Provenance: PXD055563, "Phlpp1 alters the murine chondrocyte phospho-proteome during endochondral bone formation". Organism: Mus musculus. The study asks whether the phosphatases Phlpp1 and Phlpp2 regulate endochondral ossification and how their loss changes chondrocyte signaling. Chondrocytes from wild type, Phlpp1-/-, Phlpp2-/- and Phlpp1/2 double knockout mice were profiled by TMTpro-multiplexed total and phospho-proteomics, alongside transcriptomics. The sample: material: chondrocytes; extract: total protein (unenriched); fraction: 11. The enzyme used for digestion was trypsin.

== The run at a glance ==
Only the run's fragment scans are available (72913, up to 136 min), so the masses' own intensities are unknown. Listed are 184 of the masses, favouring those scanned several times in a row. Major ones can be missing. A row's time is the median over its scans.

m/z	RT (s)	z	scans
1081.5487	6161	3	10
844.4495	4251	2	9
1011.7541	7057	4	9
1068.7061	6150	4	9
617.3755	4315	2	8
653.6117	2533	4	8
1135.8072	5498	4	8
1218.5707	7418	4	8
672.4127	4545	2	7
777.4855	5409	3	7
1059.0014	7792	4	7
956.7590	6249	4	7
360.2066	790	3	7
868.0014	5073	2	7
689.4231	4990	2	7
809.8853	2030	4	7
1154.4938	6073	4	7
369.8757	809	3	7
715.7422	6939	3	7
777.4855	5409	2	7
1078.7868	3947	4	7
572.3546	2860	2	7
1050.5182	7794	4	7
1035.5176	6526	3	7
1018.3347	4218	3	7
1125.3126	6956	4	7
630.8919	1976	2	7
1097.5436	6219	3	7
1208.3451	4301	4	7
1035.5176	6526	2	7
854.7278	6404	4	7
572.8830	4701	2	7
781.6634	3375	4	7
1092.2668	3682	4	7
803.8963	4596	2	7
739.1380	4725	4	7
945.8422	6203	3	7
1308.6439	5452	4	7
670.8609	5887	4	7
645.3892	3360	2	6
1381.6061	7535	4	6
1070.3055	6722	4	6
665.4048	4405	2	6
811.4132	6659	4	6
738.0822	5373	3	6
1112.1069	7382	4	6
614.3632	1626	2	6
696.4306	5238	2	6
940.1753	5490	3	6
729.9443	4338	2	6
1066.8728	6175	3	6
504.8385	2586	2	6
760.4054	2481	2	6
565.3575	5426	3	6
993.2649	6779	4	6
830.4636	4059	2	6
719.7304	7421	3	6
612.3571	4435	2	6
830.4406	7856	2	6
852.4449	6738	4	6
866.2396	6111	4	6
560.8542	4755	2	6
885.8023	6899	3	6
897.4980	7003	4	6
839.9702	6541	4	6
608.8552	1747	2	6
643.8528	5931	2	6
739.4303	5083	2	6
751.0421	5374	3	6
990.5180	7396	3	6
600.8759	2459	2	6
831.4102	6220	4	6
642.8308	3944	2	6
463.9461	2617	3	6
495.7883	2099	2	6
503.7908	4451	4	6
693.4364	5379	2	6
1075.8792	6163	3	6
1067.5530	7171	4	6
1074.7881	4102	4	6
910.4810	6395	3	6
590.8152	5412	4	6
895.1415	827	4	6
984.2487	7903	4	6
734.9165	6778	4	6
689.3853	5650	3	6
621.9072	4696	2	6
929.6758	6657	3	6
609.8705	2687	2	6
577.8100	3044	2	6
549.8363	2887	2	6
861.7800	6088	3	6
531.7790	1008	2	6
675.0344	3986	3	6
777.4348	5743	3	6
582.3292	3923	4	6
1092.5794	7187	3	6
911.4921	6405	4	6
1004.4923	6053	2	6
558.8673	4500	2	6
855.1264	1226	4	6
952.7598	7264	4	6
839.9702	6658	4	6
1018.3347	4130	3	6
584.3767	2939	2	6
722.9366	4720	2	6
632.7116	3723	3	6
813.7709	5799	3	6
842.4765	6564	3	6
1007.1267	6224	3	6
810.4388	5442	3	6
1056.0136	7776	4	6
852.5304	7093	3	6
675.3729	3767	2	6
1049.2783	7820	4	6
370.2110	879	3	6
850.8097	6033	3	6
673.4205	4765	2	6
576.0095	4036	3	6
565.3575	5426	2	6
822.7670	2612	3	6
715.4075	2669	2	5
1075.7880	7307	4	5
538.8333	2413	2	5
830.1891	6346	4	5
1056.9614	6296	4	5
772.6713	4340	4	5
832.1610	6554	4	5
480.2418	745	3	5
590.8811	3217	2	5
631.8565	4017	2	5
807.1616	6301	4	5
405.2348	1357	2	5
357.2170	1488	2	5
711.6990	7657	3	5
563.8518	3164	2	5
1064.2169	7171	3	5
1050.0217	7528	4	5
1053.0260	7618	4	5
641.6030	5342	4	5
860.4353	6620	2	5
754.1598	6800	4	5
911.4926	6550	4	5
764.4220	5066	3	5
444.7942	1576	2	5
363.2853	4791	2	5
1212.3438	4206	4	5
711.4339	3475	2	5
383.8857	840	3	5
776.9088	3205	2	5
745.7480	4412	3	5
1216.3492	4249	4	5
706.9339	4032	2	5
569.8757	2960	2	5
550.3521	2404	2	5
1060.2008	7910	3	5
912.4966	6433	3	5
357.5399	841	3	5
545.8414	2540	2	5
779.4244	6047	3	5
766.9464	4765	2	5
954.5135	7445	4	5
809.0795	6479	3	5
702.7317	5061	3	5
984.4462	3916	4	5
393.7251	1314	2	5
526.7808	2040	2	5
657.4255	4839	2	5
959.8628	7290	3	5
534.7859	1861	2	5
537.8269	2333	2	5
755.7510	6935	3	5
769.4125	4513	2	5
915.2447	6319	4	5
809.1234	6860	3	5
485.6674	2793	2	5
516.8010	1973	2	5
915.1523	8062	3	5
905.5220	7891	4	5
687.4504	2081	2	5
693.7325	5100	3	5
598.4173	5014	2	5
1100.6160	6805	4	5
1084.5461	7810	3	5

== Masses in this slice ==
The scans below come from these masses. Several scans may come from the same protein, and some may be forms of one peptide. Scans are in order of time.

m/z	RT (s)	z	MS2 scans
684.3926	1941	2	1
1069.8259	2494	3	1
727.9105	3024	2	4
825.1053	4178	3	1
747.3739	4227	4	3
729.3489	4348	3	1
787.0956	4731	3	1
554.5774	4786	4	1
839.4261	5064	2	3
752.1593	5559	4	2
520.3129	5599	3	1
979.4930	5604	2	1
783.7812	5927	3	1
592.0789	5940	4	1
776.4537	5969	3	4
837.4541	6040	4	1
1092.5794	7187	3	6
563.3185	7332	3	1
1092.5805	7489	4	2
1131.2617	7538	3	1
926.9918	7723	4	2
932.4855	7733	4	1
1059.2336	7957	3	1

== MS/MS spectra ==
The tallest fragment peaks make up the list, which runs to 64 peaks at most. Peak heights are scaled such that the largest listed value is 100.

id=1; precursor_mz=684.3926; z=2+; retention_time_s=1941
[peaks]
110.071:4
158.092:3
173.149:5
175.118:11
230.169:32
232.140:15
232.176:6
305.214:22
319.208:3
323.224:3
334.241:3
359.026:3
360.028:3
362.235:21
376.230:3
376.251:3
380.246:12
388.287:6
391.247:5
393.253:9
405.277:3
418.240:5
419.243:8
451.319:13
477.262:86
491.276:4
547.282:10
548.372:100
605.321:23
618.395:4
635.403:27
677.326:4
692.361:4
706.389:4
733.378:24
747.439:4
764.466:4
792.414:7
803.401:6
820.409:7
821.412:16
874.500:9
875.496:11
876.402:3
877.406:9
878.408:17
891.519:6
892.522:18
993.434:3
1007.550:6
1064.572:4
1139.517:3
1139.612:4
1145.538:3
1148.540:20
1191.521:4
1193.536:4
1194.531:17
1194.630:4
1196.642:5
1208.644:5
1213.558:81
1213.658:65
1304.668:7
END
Proposed sequence: [TMTpro]-GN[Deamidated]QQSPK[TMTpro]
Conf.: 99%
Source protein: Fibronectin (Fn1, P11276)
Fragment annotation:
  305.214 intact tag
  334.241 a1
  362.235 b1
  451.319 y1
  477.262 b2
  548.372 y2
  605.321 b3
  635.403 y3
  733.378 b4
  792.414 a5
  820.409 b5
  874.500 y5-NH3
  891.519 y5

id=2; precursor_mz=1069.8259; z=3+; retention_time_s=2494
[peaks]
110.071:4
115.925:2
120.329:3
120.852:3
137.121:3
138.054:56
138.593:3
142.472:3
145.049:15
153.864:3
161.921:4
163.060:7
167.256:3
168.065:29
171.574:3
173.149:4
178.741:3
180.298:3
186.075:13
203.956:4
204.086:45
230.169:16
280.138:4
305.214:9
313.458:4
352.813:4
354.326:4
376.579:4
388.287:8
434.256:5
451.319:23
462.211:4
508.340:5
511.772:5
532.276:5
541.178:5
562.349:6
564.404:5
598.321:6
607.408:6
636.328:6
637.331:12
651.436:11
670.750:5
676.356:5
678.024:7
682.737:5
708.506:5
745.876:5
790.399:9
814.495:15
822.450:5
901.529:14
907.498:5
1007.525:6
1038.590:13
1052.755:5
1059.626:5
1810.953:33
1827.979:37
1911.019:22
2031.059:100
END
Proposed sequence: [TMTpro]-ENQN[Glycan:HexNAc2Hex6]HSYSLK[TMTpro] as its M+1 isotope
Conf.: 90%
Source protein: Integrin alpha-V (Itgav, P43406)
Fragment annotation:
  110.071 imm(H)
  138.054 oxonium HexNAc fragment
  168.065 oxonium HexNAc-2H2O
  186.075 oxonium HexNAc-H2O
  204.086 oxonium HexNAc
  305.214 intact tag
  434.256 b1
  451.319 y1
  564.404 y2
  651.436 y3
  676.356 b3
  790.399 b4
  814.495 y4
  901.529 y5
  1038.590 y6
  1827.979 Y0
  2031.059 Y1

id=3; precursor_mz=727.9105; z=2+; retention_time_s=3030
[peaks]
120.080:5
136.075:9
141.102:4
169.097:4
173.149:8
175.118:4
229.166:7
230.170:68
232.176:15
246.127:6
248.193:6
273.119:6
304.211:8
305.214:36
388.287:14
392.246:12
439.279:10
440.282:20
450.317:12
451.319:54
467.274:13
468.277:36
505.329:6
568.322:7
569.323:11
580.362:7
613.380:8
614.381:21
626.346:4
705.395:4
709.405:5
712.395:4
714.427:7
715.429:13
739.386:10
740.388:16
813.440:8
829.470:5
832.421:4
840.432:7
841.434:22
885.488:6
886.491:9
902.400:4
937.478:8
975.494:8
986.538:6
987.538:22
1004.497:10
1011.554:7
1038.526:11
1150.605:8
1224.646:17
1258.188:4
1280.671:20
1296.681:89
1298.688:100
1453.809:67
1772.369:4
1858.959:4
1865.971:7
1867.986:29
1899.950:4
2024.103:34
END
Proposed sequence: [TMTpro]-YTGNTYK[TMTpro]
Conf.: 99%
Source protein: Fibronectin (Fn1, P11276)
Fragment annotation:
  136.075 imm(Y)
  273.119 internal TGN
  305.214 intact tag
  440.282 a1
  451.319 y1
  468.277 b1
  569.323 b2
  614.381 y2
  626.346 b3
  712.395 a4
  715.429 y3
  740.388 b4
  813.440 a5
  829.470 y4
  841.434 b5
  886.491 y5
  987.538 y6
  1004.497 b6

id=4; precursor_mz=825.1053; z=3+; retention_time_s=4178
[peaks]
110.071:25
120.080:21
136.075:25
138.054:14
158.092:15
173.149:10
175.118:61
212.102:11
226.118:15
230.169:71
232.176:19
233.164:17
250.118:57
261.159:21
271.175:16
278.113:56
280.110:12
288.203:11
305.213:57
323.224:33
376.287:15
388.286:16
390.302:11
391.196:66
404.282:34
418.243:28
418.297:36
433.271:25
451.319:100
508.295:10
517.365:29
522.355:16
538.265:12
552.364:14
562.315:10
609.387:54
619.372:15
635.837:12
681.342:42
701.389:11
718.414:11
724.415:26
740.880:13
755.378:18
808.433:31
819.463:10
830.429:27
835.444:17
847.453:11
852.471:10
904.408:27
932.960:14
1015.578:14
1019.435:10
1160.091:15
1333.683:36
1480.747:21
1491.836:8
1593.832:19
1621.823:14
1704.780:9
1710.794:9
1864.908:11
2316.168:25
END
Proposed sequence: [TMTpro]-QEREPVGTC[Carbamidomethyl]FLQDGTK[TMTpro]
Conf.: 99%
Source protein: Integrin alpha-V (Itgav, P43406)
Fragment annotation:
  120.080 imm(F)
  305.213 intact tag
  433.271 b1
  451.319 y1
  552.364 y2
  562.315 b2
  609.387 y3
  681.342 b9²⁺
  701.389 b3-NH3
  718.414 b3
  724.415 y4
  819.463 a4
  830.429 b4-NH3
  835.444 y5-NH3
  847.453 b4
  852.471 y5
  932.960 b13²⁺
  1593.832 a11
  1621.823 b11
  1864.908 b13

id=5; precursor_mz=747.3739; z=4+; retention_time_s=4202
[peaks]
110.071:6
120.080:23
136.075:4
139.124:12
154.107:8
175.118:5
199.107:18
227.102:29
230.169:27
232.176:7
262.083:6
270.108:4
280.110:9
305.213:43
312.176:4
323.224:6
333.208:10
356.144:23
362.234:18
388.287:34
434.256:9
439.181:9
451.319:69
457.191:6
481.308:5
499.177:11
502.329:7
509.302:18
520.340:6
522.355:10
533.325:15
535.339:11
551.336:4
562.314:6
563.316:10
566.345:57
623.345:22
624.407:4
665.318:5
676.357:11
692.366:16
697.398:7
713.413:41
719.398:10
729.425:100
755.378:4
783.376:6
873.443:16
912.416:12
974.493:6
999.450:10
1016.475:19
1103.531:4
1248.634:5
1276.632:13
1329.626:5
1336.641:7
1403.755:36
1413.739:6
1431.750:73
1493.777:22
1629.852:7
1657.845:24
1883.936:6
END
Proposed sequence: [TMTpro]-GFNC[Carbamidomethyl]ESK[TMTpro]PEPEETC[Carbamidomethyl]FDK[TMTpro]
Conf.: 99%
Source protein: Fibronectin (Fn1, P11276)
Fragment annotation:
  120.080 imm(F)
  199.107 internal PE-CO
  227.102 internal PE
  262.083 internal TC[Carbamidomethyl]
  305.213 intact tag
  356.144 internal EPE
  362.234 b1
  451.319 y1
  457.191 internal PEET
  481.308 a2
  502.329 internal SK[TMTpro]-H2O
  509.302 b2
  520.340 internal SK[TMTpro]
  566.345 y2
  623.345 b3
  665.318 y8²⁺
  713.413 y3
  755.378 a4
  783.376 b4
  873.443 y4
  912.416 b5
  974.493 y5
  999.450 b6
  1103.531 y6
  1329.626 y8
  1403.755 a7
  1413.739 b7-H2O
  1431.750 b7
  1629.852 a9
  1657.845 b9
  1883.936 b11

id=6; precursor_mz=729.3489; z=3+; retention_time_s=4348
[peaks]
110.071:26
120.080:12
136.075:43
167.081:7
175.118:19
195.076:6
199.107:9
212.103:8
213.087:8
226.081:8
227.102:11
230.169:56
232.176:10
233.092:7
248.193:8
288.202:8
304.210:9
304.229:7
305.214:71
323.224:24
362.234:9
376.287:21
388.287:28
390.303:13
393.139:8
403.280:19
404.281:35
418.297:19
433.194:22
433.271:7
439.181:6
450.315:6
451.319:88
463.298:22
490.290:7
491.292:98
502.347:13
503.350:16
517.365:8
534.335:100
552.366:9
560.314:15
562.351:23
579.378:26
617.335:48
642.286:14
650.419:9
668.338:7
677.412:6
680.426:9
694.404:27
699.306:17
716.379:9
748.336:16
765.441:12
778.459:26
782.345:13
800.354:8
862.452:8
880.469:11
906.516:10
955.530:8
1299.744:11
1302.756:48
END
Proposed sequence: [TMTpro]-WC[Trioxidation]GTTQNYDADQK[TMTpro]
Conf.: 90%
Source protein: Fibronectin (Fn1, P11276)
Fragment annotation:
  136.075 imm(Y)
  305.214 intact tag
  393.139 internal NYD
  451.319 y1
  463.298 a1
  491.292 b1
  562.351 y2-NH3
  579.378 y2
  642.286 b2
  694.404 y3
  699.306 b3
  765.441 y4
  782.345 b4-H2O
  800.354 b4
  862.452 y5-H2O
  880.469 y5

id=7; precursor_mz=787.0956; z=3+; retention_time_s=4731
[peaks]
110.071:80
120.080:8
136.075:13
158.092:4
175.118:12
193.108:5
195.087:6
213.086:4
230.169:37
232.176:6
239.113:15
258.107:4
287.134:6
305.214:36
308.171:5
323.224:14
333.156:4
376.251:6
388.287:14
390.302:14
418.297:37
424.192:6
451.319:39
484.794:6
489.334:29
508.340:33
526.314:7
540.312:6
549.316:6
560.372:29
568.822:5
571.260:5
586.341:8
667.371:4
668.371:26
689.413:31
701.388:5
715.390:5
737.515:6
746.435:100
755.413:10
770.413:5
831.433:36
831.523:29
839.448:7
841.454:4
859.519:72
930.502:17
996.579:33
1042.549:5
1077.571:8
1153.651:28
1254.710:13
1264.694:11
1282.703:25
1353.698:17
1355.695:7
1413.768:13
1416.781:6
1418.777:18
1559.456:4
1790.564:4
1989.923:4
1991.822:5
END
Proposed sequence: [TMTpro]-IAAEGIHTGQFVYC[Carbamidomethyl]GK[TMTpro]
Conf.: 99%
Source protein: Large ribosomal subunit protein uL2 (Rpl8, P62918)
Fragment annotation:
  110.071 imm(H)
  120.080 imm(F)
  136.075 imm(Y)
  239.113 internal HT
  258.107 internal AEG
  287.134 internal TGQ
  305.214 intact tag
  308.171 internal GIH
  333.156 internal GQF
  390.302 a1
  418.297 b1
  424.192 internal HTGQ
  451.319 y1
  489.334 b2
  508.340 y2
  540.312 b8-H2O²⁺
  549.316 b8²⁺
  560.372 b3
  568.822 b9-H2O²⁺
  668.371 y3
  689.413 b4
  715.390 b11²⁺
  746.435 b5
  831.433 y4
  831.523 a6
  859.519 b6
  930.502 y5
  996.579 b7
  1077.571 y6
  1254.710 a10
  1264.694 b10-H2O
  1282.703 b10

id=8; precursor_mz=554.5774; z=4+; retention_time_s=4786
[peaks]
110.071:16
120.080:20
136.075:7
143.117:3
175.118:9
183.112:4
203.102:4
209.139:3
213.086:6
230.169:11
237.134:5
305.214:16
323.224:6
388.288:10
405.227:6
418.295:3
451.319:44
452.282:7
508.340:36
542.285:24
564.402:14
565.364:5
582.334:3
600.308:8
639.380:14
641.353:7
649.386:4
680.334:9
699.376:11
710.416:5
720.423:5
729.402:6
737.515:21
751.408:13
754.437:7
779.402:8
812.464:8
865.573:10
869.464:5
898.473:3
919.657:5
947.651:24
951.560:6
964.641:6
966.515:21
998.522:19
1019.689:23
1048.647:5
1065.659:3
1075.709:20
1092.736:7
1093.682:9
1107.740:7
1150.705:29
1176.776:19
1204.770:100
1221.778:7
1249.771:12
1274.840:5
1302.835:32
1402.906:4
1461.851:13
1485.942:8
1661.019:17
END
Proposed sequence: [TMTpro]-K[TMTpro]QVEGVPDLVHVMR
Conf.: 99%
Source protein: Protein phosphatase 1A (Ppm1a, P49443)
Fragment annotation:
  110.071 imm(H)
  175.118 y1
  305.214 intact tag
  405.227 y3
  542.285 y4
  641.353 y5
  737.515 b1
  754.437 y6
  865.573 b2
  869.464 y7
  964.641 b3
  966.515 y8
  1093.682 b4
  1150.705 b5
  1221.778 a6
  1249.771 b6
  1461.851 b8

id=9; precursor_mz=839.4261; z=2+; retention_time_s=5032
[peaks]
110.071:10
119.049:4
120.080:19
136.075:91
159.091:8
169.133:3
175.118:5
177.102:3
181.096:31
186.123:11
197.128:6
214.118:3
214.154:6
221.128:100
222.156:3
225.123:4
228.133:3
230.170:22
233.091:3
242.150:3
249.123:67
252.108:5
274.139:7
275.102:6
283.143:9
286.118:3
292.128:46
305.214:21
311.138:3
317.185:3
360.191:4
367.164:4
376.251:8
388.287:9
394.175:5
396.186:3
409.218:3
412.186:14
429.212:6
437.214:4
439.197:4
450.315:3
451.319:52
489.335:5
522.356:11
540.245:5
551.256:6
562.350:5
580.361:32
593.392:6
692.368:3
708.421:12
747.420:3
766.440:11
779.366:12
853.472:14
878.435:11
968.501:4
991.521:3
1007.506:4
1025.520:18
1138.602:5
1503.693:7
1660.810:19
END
Proposed sequence: TFYQIGDSWEK[TMTpro]
Conf.: 99%
Source protein: Fibronectin (Fn1, P11276)
Fragment annotation:
  120.080 imm(F)
  136.075 imm(Y)
  159.091 imm(W)
  214.154 internal QI-CO
  221.128 a2
  242.150 internal QI
  249.123 b2
  283.143 internal FY-CO
  292.128 internal YQ
  305.214 intact tag
  311.138 internal FY
  394.175 b3-H2O
  412.186 b3
  439.197 internal FYQ
  451.319 y1
  540.245 b4
  562.350 y2-H2O
  580.361 y2
  766.440 y3
  853.472 y4
  968.501 y5
  1007.506 y6-H2O
  1025.520 y6
  1138.602 y7

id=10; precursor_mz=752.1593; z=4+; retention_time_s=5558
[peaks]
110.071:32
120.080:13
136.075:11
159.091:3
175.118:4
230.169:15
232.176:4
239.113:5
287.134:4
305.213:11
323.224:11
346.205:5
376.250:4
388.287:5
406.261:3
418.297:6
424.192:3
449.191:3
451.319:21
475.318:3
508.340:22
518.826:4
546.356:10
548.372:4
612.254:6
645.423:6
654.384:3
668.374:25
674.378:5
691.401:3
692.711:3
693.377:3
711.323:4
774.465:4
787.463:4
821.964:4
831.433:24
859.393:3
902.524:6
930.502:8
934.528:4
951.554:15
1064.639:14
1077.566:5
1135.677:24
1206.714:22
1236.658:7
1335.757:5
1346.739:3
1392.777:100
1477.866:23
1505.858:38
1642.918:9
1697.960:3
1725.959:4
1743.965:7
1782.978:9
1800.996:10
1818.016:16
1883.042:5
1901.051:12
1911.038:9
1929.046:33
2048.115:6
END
Compared with scan 7, the neutral mass is about 646.34 Da heavier. Shared peaks include scan 7's y1, y2, y3, y4, y5 and y6. Shifted by that mass: that scan's b1 to 1064.639 (b6 here), b2 to 1135.677 (b7 here), b3 to 1206.714 (b8 here), b4 to 1335.757 (b9 here), b5 to 1392.777 (b10 here).
Proposed sequence: [TMTpro]-RTELFIAAEGIHTGQFVYC[Carbamidomethyl]GK[TMTpro]
Conf.: 99%
Source protein: Large ribosomal subunit protein uL2 (Rpl8, P62918)
Fragment annotation:
  110.071 imm(H)
  120.080 imm(F)
  136.075 imm(Y)
  239.113 internal HT
  287.134 internal TGQ
  305.213 intact tag
  346.205 b3²⁺
  424.192 internal HTGQ
  451.319 y1
  508.340 y2
  668.374 y3
  674.378 b3-NH3
  691.401 b3
  692.711 b16³⁺
  787.463 b4-NH3
  821.964 b12²⁺
  831.433 y4
  930.502 y5
  934.528 b5-NH3
  951.554 b5
  1064.639 b6
  1077.566 y6
  1135.677 b7
  1206.714 b8
  1335.757 b9
  1392.777 b10
  1477.866 a11
  1505.858 b11
  1642.918 b12
  1725.959 b13-H2O
  1743.965 b13
  1782.978 b14-H2O
  1800.996 b14
  1901.051 a15
  1911.038 b15-H2O
  1929.046 b15

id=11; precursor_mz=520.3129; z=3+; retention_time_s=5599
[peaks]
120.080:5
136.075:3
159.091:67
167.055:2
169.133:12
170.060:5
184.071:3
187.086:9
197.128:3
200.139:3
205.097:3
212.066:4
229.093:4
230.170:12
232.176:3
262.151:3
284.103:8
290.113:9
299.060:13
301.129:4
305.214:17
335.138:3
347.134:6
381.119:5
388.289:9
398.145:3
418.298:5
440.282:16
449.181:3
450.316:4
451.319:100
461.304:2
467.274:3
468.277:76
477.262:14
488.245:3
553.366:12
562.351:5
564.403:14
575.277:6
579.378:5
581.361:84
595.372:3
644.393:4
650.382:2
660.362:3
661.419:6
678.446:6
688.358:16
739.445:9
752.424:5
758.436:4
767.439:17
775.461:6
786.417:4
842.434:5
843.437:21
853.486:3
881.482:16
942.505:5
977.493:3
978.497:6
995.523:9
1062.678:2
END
Proposed sequence: [TMTpro]-YLWNNIK[TMTpro]
Conf.: 99%
Source protein: Calpain small subunit 1 (Capns1, O88456) (or a close relative)
Fragment annotation:
  136.075 imm(Y)
  159.091 imm(W)
  229.093 internal NN
  301.129 internal WN
  305.214 intact tag
  440.282 a1
  451.319 y1
  468.277 b1
  553.366 a2
  564.403 y2
  581.361 b2
  661.419 y3-NH3
  678.446 y3
  739.445 a3
  767.439 b3
  775.461 y4-NH3
  853.486 a4
  881.482 b4
  978.497 b5-NH3
  995.523 b5

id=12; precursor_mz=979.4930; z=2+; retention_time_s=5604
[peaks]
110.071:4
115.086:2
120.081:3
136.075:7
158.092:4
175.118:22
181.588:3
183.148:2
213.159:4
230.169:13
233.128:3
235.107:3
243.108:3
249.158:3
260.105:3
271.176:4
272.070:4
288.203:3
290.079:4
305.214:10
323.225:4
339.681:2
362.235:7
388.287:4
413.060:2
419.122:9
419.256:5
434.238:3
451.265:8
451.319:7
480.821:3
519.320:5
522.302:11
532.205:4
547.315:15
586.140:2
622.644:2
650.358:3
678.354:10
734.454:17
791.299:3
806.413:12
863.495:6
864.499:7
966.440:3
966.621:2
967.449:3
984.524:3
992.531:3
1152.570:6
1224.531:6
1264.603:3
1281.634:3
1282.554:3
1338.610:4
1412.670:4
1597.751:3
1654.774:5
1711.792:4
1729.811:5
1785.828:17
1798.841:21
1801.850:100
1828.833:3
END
Proposed sequence: [TMTpro]-GGQMQC[Carbamidomethyl]EELVAYLR
Conf.: 99%
Source protein: Integrin alpha-V (Itgav, P43406)
Fragment annotation:
  136.075 imm(Y)
  158.092 y1-NH3
  175.118 y1
  271.176 y2-NH3
  288.203 y2
  305.214 intact tag
  362.235 b1
  419.122 internal C[Carbamidomethyl]EE
  419.256 b2
  434.238 y3-NH3
  451.265 y3
  519.320 a3
  522.302 y4
  532.205 internal C[Carbamidomethyl]EEL
  547.315 b3
  650.358 a4
  678.354 b4
  734.454 y6
  806.413 b5
  863.495 y7
  966.440 b6
  967.449 b6 M+1
  992.531 y8
  1152.570 y9
  1224.531 b8

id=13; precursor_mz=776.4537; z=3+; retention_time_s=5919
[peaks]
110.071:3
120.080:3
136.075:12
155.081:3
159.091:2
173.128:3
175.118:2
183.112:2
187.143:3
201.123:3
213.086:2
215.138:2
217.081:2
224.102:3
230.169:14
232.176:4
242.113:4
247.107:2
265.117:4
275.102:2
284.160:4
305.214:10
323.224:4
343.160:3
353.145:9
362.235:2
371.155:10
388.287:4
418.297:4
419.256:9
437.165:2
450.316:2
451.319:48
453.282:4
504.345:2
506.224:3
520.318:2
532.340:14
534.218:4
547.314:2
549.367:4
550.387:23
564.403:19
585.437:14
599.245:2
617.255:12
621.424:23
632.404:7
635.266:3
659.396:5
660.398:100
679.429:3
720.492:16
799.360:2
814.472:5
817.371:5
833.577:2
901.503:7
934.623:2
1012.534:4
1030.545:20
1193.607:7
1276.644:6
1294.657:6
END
Proposed sequence: [TMTpro]-NLQPGSEYTVTLVAVK[TMTpro]
Conf.: 99%
Source protein: Fibronectin (Fn1, P11276)
Fragment annotation:
  136.075 imm(Y)
  155.081 internal PG
  173.128 internal TV-CO
  183.112 internal TV-H2O
  187.143 internal TL-CO
  201.123 internal TV
  215.138 internal TL
  217.081 internal SE
  224.102 internal PGS-H2O
  242.113 internal PGS
  247.107 internal YT-H2O
  265.117 internal YT
  305.214 intact tag
  371.155 internal PGSE
  419.256 b1
  437.165 internal GSEY
  451.319 y1
  504.345 a2
  532.340 b2
  534.218 internal PGSEY
  550.387 y2
  621.424 y3
  632.404 a3
  635.266 internal PGSEYT
  660.398 b3
  720.492 y4
  814.472 b5
  833.577 y5
  901.503 b6
  934.623 y6
  1012.534 b7-H2O
  1030.545 b7
  1193.607 b8
  1276.644 b9-H2O
  1294.657 b9

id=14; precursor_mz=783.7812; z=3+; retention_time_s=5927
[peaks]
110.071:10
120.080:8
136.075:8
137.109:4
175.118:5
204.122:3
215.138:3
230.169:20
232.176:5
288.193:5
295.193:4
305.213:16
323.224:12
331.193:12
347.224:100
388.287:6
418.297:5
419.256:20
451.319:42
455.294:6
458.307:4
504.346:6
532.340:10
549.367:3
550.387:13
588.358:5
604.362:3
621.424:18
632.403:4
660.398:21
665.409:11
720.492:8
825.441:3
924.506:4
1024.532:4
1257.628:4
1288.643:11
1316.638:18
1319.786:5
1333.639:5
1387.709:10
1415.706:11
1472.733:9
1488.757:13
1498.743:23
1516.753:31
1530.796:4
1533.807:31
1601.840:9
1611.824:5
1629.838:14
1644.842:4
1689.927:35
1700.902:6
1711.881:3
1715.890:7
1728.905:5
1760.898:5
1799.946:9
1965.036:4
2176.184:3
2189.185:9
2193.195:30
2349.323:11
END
Compared with scan 13, the neutral mass is about 21.98 Da heavier. The peaks in common include scan 13's b1, b2, b3, y1, y2, y3 and y4. Shifted by that mass: that scan's b9 to 1316.638.
Proposed sequence: [TMTpro]-NLQPGSEYTVTLVAVK[TMTpro] plus a sodium ion in place of a proton (+21.982 Da), site not determined
Conf.: 90%
Source protein: Fibronectin (Fn1, P11276)
Fragment annotation:
  136.075 imm(Y)
  215.138 internal TL
  305.213 intact tag
  419.256 b1
  451.319 y1
  504.346 a2
  532.340 b2
  550.387 y2
  621.424 y3
  632.403 a3
  660.398 b3
  720.492 y4
  1288.643 a9
  1316.638 b9
  1387.709 a10
  1415.706 b10
  1488.757 a11
  1498.743 b11-H2O
  1516.753 b11
  1601.840 a12
  1611.824 b12-H2O
  1629.838 b12
  1689.927 y13
  1700.902 a13
  1711.881 b13-NH3
  1728.905 b13
  1799.946 b14
  2349.323 parent

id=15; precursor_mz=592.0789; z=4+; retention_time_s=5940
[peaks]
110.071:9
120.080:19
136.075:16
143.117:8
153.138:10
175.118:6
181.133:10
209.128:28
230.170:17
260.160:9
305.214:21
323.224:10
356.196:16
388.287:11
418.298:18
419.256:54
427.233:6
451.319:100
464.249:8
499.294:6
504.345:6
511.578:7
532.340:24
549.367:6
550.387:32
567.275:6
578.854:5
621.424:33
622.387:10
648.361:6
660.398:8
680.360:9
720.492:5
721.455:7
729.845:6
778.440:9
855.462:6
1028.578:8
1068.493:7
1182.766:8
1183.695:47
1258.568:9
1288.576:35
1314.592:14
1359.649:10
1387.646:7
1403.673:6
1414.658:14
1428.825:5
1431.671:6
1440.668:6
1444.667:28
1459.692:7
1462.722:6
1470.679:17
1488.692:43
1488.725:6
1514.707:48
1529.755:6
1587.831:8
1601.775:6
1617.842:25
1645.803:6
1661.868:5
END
Compared with scan 13, this peptide measures about 37.95 Da heavier. Recurring here: that scan's b1, b2, b3, y1, y2, y3 and y4. Shifted by that mass: scan 13's b7 to 1068.493.
Proposed sequence: [TMTpro]-NLQPGSEYTVTLVAVK[TMTpro] and a calcium ion in place of two protons (+37.947 Da), position not fixed by the fragments
Conf.: 90%
Source protein: Fibronectin (Fn1, P11276)
Fragment annotation:
  136.075 imm(Y)
  305.214 intact tag
  419.256 b1
  427.233 y13⁴⁺
  451.319 y1
  504.345 a2
  532.340 b2
  550.387 y2
  621.424 y3
  660.398 b3
  720.492 y4
  1068.493 b7
  1314.592 b9-H2O
  1403.673 a10
  1431.671 b10
  1514.707 b11-H2O
  1645.803 b12

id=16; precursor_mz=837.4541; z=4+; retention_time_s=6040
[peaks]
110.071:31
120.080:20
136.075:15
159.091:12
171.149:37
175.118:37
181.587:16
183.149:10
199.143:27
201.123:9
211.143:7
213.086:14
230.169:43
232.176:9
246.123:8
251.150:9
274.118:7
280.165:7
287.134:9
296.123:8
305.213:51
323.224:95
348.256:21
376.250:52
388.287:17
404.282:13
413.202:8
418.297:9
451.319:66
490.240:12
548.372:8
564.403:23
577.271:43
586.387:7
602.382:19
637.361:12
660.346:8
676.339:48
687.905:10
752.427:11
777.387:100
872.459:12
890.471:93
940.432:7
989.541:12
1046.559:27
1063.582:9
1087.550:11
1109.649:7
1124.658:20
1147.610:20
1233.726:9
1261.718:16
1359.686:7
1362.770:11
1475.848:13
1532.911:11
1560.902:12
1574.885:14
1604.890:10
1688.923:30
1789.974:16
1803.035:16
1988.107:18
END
Proposed sequence: [TMTpro]-VVTPLSPPTNLHLEANPDTGVLTVSWER
Conf.: 90%
Source protein: Fibronectin (Fn1, P11276)
Fragment annotation:
  110.071 imm(H)
  159.091 imm(W)
  175.118 y1
  287.134 y2-NH3
  305.213 intact tag
  404.282 b1
  490.240 y3
  577.271 y4
  586.387 b3-H2O
  660.346 internal PPTNLH
  676.339 y5
  777.387 y6
  872.459 y7-H2O
  890.471 y7
  989.541 y8
  1046.559 y9
  1147.610 y10
  1359.686 y12
  1532.911 a12
  1560.902 b12
  1803.035 b14
  1988.107 b16

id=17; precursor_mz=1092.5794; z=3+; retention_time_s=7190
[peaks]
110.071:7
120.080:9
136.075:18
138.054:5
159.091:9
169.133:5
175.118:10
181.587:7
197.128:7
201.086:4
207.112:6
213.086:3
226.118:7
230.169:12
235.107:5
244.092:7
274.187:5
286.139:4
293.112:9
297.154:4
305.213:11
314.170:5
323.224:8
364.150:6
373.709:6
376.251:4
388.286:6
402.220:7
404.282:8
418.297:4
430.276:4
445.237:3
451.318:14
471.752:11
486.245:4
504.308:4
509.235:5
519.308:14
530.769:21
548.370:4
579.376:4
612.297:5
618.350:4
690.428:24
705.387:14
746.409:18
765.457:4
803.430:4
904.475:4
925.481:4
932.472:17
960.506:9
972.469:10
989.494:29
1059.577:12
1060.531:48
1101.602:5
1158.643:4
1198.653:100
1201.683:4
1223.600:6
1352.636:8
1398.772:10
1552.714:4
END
Proposed sequence: [TMTpro]-AQNQGEGAYEAELIVSIPPQADFIGVVR
Conf.: 99%
Source protein: Integrin alpha-V (Itgav, P43406)
Fragment annotation:
  120.080 imm(F)
  136.075 imm(Y)
  175.118 y1
  201.086 internal EA
  207.112 internal AY-CO
  226.118 internal PQ
  235.107 internal AY
  244.092 internal GEG
  274.187 y2
  293.112 internal YE
  297.154 internal PQA
  305.213 intact tag
  314.170 internal AEL
  364.150 internal AYE
  376.251 b1
  430.276 y4
  504.308 b2
  509.235 internal PPQAD
  618.350 b3
  690.428 y6
  746.409 b4
  803.430 b5
  904.475 a6
  932.472 b6
  972.469 b7-NH3
  989.494 b7
  1060.531 b8
  1101.602 y10
  1198.653 y11
  1223.600 b9
  1352.636 b10
  1398.772 y13
  1552.714 b12

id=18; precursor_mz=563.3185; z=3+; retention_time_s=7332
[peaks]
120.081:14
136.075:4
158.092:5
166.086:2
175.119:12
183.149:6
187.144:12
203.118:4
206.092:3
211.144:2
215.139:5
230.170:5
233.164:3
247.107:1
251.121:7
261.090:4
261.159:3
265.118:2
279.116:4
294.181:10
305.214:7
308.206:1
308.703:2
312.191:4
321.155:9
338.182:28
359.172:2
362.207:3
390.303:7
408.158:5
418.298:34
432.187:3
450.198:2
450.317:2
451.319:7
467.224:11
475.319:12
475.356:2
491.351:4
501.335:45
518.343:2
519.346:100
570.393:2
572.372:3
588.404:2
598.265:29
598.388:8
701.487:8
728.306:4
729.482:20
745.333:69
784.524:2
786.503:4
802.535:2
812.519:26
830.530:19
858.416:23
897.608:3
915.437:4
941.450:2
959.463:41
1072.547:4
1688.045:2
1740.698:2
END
Proposed sequence: [TMTpro]-LTPITIFMEYR
Conf.: 99%
Source protein: Integrin alpha-V (Itgav, P43406)
Fragment annotation:
  120.081 imm(F)
  136.075 imm(Y)
  158.092 y1-NH3
  175.119 y1
  183.149 internal PI-CO
  187.144 internal IT-CO
  211.144 internal PI
  215.139 internal IT
  233.164 internal IF-CO
  251.121 internal FM-CO
  261.090 internal ME
  261.159 internal IF
  279.116 internal FM
  294.181 internal TPI-H2O
  305.214 intact tag
  312.191 internal TPI
  321.155 y2-NH3
  338.182 y2
  362.207 internal TIF
  390.303 a1
  408.158 internal FME
  418.298 b1
  450.198 y3-NH3
  467.224 y3
  491.351 a2
  501.335 b2-H2O
  519.346 b2
  588.404 a3
  598.265 y4
  598.388 b3-H2O
  701.487 a4
  728.306 y5-NH3
  729.482 b4
  745.333 y5
  802.535 a5
  812.519 b5-H2O
  830.530 b5
  858.416 y6
  941.450 y7-H2O
  959.463 y7
  1072.547 y8

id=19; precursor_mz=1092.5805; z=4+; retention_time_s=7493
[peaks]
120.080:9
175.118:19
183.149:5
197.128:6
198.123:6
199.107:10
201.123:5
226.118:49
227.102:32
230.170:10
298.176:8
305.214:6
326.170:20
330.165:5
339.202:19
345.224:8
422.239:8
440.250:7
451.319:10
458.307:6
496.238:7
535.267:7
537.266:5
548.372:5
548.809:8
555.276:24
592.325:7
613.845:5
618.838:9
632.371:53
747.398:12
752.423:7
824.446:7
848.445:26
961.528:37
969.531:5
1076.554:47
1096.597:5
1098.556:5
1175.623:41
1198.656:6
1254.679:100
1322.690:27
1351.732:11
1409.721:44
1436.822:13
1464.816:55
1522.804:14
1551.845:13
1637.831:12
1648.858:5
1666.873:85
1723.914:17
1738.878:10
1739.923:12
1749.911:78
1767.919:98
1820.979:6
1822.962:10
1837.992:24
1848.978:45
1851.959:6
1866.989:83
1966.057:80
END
Proposed sequence: [TMTpro]-DDK[TMTpro]ESAPISDTVVPEVPQLTDLSFVDITDSSIGLR
Conf.: 99%
Source protein: Fibronectin (Fn1, P11276)
Fragment annotation:
  120.080 imm(F)
  175.118 y1
  197.128 internal VP
  198.123 internal PQ-CO
  199.107 internal PE-CO
  201.123 internal IS
  226.118 internal PQ
  227.102 internal PE
  298.176 internal PIS
  305.214 intact tag
  326.170 internal VPE
  330.165 internal LTD
  339.202 internal PQL
  345.224 y3
  440.250 internal PQLT
  458.307 y4
  535.267 b2
  548.809 b4²⁺
  555.276 internal PQLTD
  592.325 b5²⁺
  618.838 b6-H2O²⁺
  632.371 y6
  747.398 y7
  848.445 y8
  961.528 y9
  1076.554 y10
  1175.623 y11
  1254.679 b6
  1322.690 y12
  1351.732 b7
  1409.721 y13
  1436.822 a8
  1464.816 b8
  1522.804 y14
  1551.845 b9
  1637.831 y15
  1648.858 b10-H2O
  1666.873 b10
  1738.878 y16
  1739.923 a11
  1749.911 b11-H2O
  1767.919 b11
  1848.978 b12-H2O
  1851.959 y17
  1866.989 b12
  1966.057 b13

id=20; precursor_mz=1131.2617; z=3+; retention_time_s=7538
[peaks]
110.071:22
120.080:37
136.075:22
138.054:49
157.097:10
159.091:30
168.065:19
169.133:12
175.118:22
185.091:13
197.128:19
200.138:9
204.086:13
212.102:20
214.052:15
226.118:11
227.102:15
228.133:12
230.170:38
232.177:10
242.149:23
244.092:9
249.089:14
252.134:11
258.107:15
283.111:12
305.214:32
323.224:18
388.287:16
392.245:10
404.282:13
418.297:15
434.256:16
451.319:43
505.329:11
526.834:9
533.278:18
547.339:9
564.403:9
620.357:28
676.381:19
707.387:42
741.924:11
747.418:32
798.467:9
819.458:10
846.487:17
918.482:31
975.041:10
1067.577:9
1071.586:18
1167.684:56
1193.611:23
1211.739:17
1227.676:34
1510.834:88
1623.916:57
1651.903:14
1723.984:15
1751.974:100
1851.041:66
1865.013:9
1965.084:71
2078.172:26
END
Proposed sequence: [TMTpro]-SLDK[TMTpro]N[Deamidated]GTGQIQVNIQEWLQLTM[Oxidation]YS
Conf.: 65%
Could also be: [TMTpro]-SLDK[TMTpro]N[Deamidated]GTGQIQVNIQEW[Oxidation]LQLTMYS, 25%
Too few site-determining ions to place the modification firmly.
Source protein: Calpain small subunit 1 (Capns1, O88456)
Fragment annotation (first sequence):
  136.075 imm(Y)
  159.091 imm(W)
  305.214 intact tag
  392.245 b1
  505.329 b2
  526.834 b4²⁺
  620.357 b3
  1167.684 b5
  1510.834 b9
  1623.916 b10
  1723.984 a11
  1751.974 b11
  1851.041 b12
  1965.084 b13
  2078.172 b14

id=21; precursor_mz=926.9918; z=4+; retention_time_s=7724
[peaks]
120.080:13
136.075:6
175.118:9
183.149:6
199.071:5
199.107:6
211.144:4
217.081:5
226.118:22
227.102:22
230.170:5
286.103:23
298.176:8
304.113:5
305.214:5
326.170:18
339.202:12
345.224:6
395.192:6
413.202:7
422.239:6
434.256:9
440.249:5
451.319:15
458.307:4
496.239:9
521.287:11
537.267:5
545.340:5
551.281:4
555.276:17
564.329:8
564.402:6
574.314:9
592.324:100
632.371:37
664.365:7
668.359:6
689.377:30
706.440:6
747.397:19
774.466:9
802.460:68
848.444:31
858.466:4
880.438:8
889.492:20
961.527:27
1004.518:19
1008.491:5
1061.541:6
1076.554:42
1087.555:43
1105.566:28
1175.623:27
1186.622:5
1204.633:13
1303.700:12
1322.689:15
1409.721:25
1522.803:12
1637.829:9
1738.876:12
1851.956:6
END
Relative to scan 19, this peptide measures about 662.35 Da lighter. Recurring here: scan 19's y10, y11, y12, y13, y14, y15, y16 and y17. Moved by the same mass: that scan's b6 to 592.324 (b3 here), b7 to 689.377 (b4 here), b8 to 802.460 (b5 here), b9 to 889.492 (b6 here), b10 to 1004.518 (b7 here).
Proposed sequence: [TMTpro]-ESAPISDTVVPEVPQLTDLSFVDITDSSIGLR
Conf.: 99%
Source protein: Fibronectin (Fn1, P11276)
Fragment annotation:
  120.080 imm(F)
  175.118 y1
  183.149 internal PI-CO
  199.071 internal DT-H2O
  199.107 internal PE-CO
  211.144 internal PI
  217.081 internal DT
  226.118 internal PQ
  227.102 internal PE
  286.103 internal SDT-H2O
  298.176 internal PIS
  304.113 internal SDT
  305.214 intact tag
  326.170 internal VPE
  339.202 internal PQL
  345.224 y3
  413.202 internal PISD
  434.256 b1
  440.249 internal PQLT
  458.307 y4
  521.287 b2
  545.340 y5
  551.281 internal PEVPQ
  555.276 internal PQLTD
  564.329 a3
  574.314 b3-H2O
  592.324 b3
  632.371 y6
  664.365 internal PEVPQL
  668.359 internal PQLTDL
  689.377 b4
  747.397 y7
  774.466 a5
  802.460 b5
  848.444 y8
  889.492 b6
  961.527 y9
  1004.518 b7
  1076.554 y10
  1087.555 b8-H2O
  1105.566 b8
  1175.623 y11
  1186.622 b9-H2O
  1204.633 b9
  1303.700 b10
  1322.689 y12
  1409.721 y13
  1522.803 y14
  1637.829 y15
  1738.876 y16
  1851.956 y17

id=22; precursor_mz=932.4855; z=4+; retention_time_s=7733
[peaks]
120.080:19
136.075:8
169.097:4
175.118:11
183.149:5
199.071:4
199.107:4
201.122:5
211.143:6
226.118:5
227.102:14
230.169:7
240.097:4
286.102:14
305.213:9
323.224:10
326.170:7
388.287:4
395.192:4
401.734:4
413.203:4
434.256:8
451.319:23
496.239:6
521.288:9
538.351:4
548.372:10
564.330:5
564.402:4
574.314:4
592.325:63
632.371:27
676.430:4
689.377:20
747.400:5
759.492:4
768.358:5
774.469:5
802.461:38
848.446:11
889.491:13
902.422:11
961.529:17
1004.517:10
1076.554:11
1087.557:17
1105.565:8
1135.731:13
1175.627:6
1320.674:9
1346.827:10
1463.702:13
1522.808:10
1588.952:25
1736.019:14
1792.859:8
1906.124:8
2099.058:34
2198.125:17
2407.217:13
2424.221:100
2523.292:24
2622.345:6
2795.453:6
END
Compared with scan 21, this peptide measures about 21.97 Da heavier. Shared peaks include scan 21's y1, y6, y7, y8, y9, y10, y11 and y14.
Proposed sequence: [TMTpro]-ESAPISDTVVPEVPQLTDLSFVDITDSSIGLR + a sodium ion in place of a proton (+21.982 Da) (site open)
Conf.: 90%
Source protein: Fibronectin (Fn1, P11276)
Fragment annotation:
  120.080 imm(F)
  169.097 internal AP
  175.118 y1
  183.149 internal PI-CO
  199.107 internal PE-CO
  201.122 internal IS
  211.143 internal PI
  226.118 internal PQ
  227.102 internal PE
  305.213 intact tag
  326.170 internal VPE
  413.203 internal PISD
  434.256 b1
  521.288 b2
  564.330 a3
  574.314 b3-H2O
  592.325 b3
  632.371 y6
  689.377 b4
  747.400 y7
  774.469 a5
  802.461 b5
  848.446 y8
  889.491 b6
  961.529 y9
  1004.517 b7
  1076.554 y10
  1087.557 b8-H2O
  1105.565 b8
  1175.627 y11
  1522.808 y14
  2099.058 y19
  2198.125 y20
  2424.221 y22
  2523.292 y23
  2622.345 y24

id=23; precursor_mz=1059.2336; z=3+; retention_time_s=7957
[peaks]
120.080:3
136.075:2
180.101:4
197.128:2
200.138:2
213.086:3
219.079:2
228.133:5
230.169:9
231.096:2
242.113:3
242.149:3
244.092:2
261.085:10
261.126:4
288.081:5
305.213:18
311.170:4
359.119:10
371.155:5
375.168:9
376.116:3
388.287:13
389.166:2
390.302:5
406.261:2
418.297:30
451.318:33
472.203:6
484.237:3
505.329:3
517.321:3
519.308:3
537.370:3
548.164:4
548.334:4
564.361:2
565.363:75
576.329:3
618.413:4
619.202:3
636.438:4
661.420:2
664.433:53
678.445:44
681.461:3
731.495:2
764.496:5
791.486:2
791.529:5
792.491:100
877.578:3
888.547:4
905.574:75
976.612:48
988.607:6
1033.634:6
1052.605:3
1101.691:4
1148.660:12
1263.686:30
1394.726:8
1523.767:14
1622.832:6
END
Proposed sequence: [TMTpro]-LFVQLAGDDMEVSATELM[Oxidation]NILNK[TMTpro]
Conf.: 99%
Source protein: Calpain small subunit 1 (Capns1, O88456)
Fragment annotation:
  120.080 imm(F)
  200.138 internal VQ-CO
  213.086 internal TE-H2O
  228.133 internal VQ
  231.096 internal TE
  242.149 internal QL
  244.092 internal AGD
  261.126 internal LM[Oxidation]
  288.081 internal GDD
  305.213 intact tag
  359.119 internal AGDD
  375.168 internal LM[Oxidation]N
  376.116 internal DME
  389.166 internal SATE
  390.302 a1
  418.297 b1
  451.318 y1
  537.370 a2
  548.334 y2-NH3
  565.363 b2
  636.438 a3
  661.420 y3-NH3
  664.433 b3
  678.445 y3
  764.496 a4
  791.529 y4
  792.491 b4
  877.578 a5
  888.547 b5-NH3
  905.574 b5
  976.612 b6
  988.607 y6-CH4SO
  1033.634 b7
  1052.605 y6
  1101.691 y7-CH4SO
  1148.660 b8
  1263.686 b9
  1394.726 b10
  1523.767 b11
  1622.832 b12

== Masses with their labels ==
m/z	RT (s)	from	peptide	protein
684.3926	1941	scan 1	[TMTpro]-GN[Deamidated]QQSPK[TMTpro]	Fn1
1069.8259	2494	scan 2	[TMTpro]-ENQN[Glycan:HexNAc2Hex6]HSYSLK[TMTpro] as its M+1 isotope	Itgav
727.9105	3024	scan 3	[TMTpro]-YTGNTYK[TMTpro]	Fn1
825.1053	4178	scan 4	[TMTpro]-QEREPVGTC[Carbamidomethyl]FLQDGTK[TMTpro]	Itgav
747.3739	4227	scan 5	[TMTpro]-GFNC[Carbamidomethyl]ESK[TMTpro]PEPEETC[Carbamidomethyl]FDK[TMTpro]	Fn1
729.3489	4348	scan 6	[TMTpro]-WC[Trioxidation]GTTQNYDADQK[TMTpro]	Fn1
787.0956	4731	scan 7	[TMTpro]-IAAEGIHTGQFVYC[Carbamidomethyl]GK[TMTpro]	Rpl8
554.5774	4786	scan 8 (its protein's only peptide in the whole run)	[TMTpro]-K[TMTpro]QVEGVPDLVHVMR	Ppm1a (rests on one peptide)
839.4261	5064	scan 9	TFYQIGDSWEK[TMTpro]	Fn1
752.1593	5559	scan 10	[TMTpro]-RTELFIAAEGIHTGQFVYC[Carbamidomethyl]GK[TMTpro]	Rpl8
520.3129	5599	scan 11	[TMTpro]-YLWNNIK[TMTpro]	Capns1 (or a close relative)
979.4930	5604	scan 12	[TMTpro]-GGQMQC[Carbamidomethyl]EELVAYLR	Itgav
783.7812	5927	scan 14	[TMTpro]-NLQPGSEYTVTLVAVK[TMTpro] plus a sodium ion in place of a proton (+21.982 Da), site not determined	Fn1
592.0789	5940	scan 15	[TMTpro]-NLQPGSEYTVTLVAVK[TMTpro] plus a calcium ion in place of two protons (+37.947 Da), site not determined	Fn1
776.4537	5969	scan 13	[TMTpro]-NLQPGSEYTVTLVAVK[TMTpro]	Fn1
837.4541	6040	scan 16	[TMTpro]-VVTPLSPPTNLHLEANPDTGVLTVSWER	Fn1
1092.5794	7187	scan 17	[TMTpro]-AQNQGEGAYEAELIVSIPPQADFIGVVR	Itgav
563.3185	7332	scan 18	[TMTpro]-LTPITIFMEYR	Itgav
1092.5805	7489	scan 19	[TMTpro]-DDK[TMTpro]ESAPISDTVVPEVPQLTDLSFVDITDSSIGLR	Fn1
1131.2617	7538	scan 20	[TMTpro]-SLDK[TMTpro]N[Deamidated]GTGQIQVNIQEWLQLTM[Oxidation]YS (site uncertain)	Capns1
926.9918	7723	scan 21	[TMTpro]-ESAPISDTVVPEVPQLTDLSFVDITDSSIGLR	Fn1
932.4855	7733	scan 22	[TMTpro]-ESAPISDTVVPEVPQLTDLSFVDITDSSIGLR, carrying a sodium ion in place of a proton (+21.982 Da) at an undetermined site	Fn1
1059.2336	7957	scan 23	[TMTpro]-LFVQLAGDDMEVSATELM[Oxidation]NILNK[TMTpro]	Capns1

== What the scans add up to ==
- Scans 1, 3, 5, 6, 9, 13, 14, 15, 16, 19, 21 and 22: 9 peptides of Fibronectin (Fn1, P11276). These scans cover residues 85-108, 445-457, 568-578, 1054-1076, 1169-1196 and 1251-1285 of its 2477 residues.
- Scans 2, 4, 12, 17 and 18: 5 peptides of Integrin alpha-V (Itgav, P43406). These scans cover residues 150-165, 560-573, 582-592, 661-688 and 938-947 of its 1044 residues.
- Scans 7 and 10: 2 peptides of Large ribosomal subunit protein uL2 (Rpl8, P62918). These scans cover residues 72-92 of its 257 residues.
- Scans 11, 20 and 23: 3 peptides of Calpain small subunit 1 (Capns1, O88456). These scans cover residues 104-126, 166-172 and 245-268 of its 268 residues. 1 of the peptides could also come from a close relative.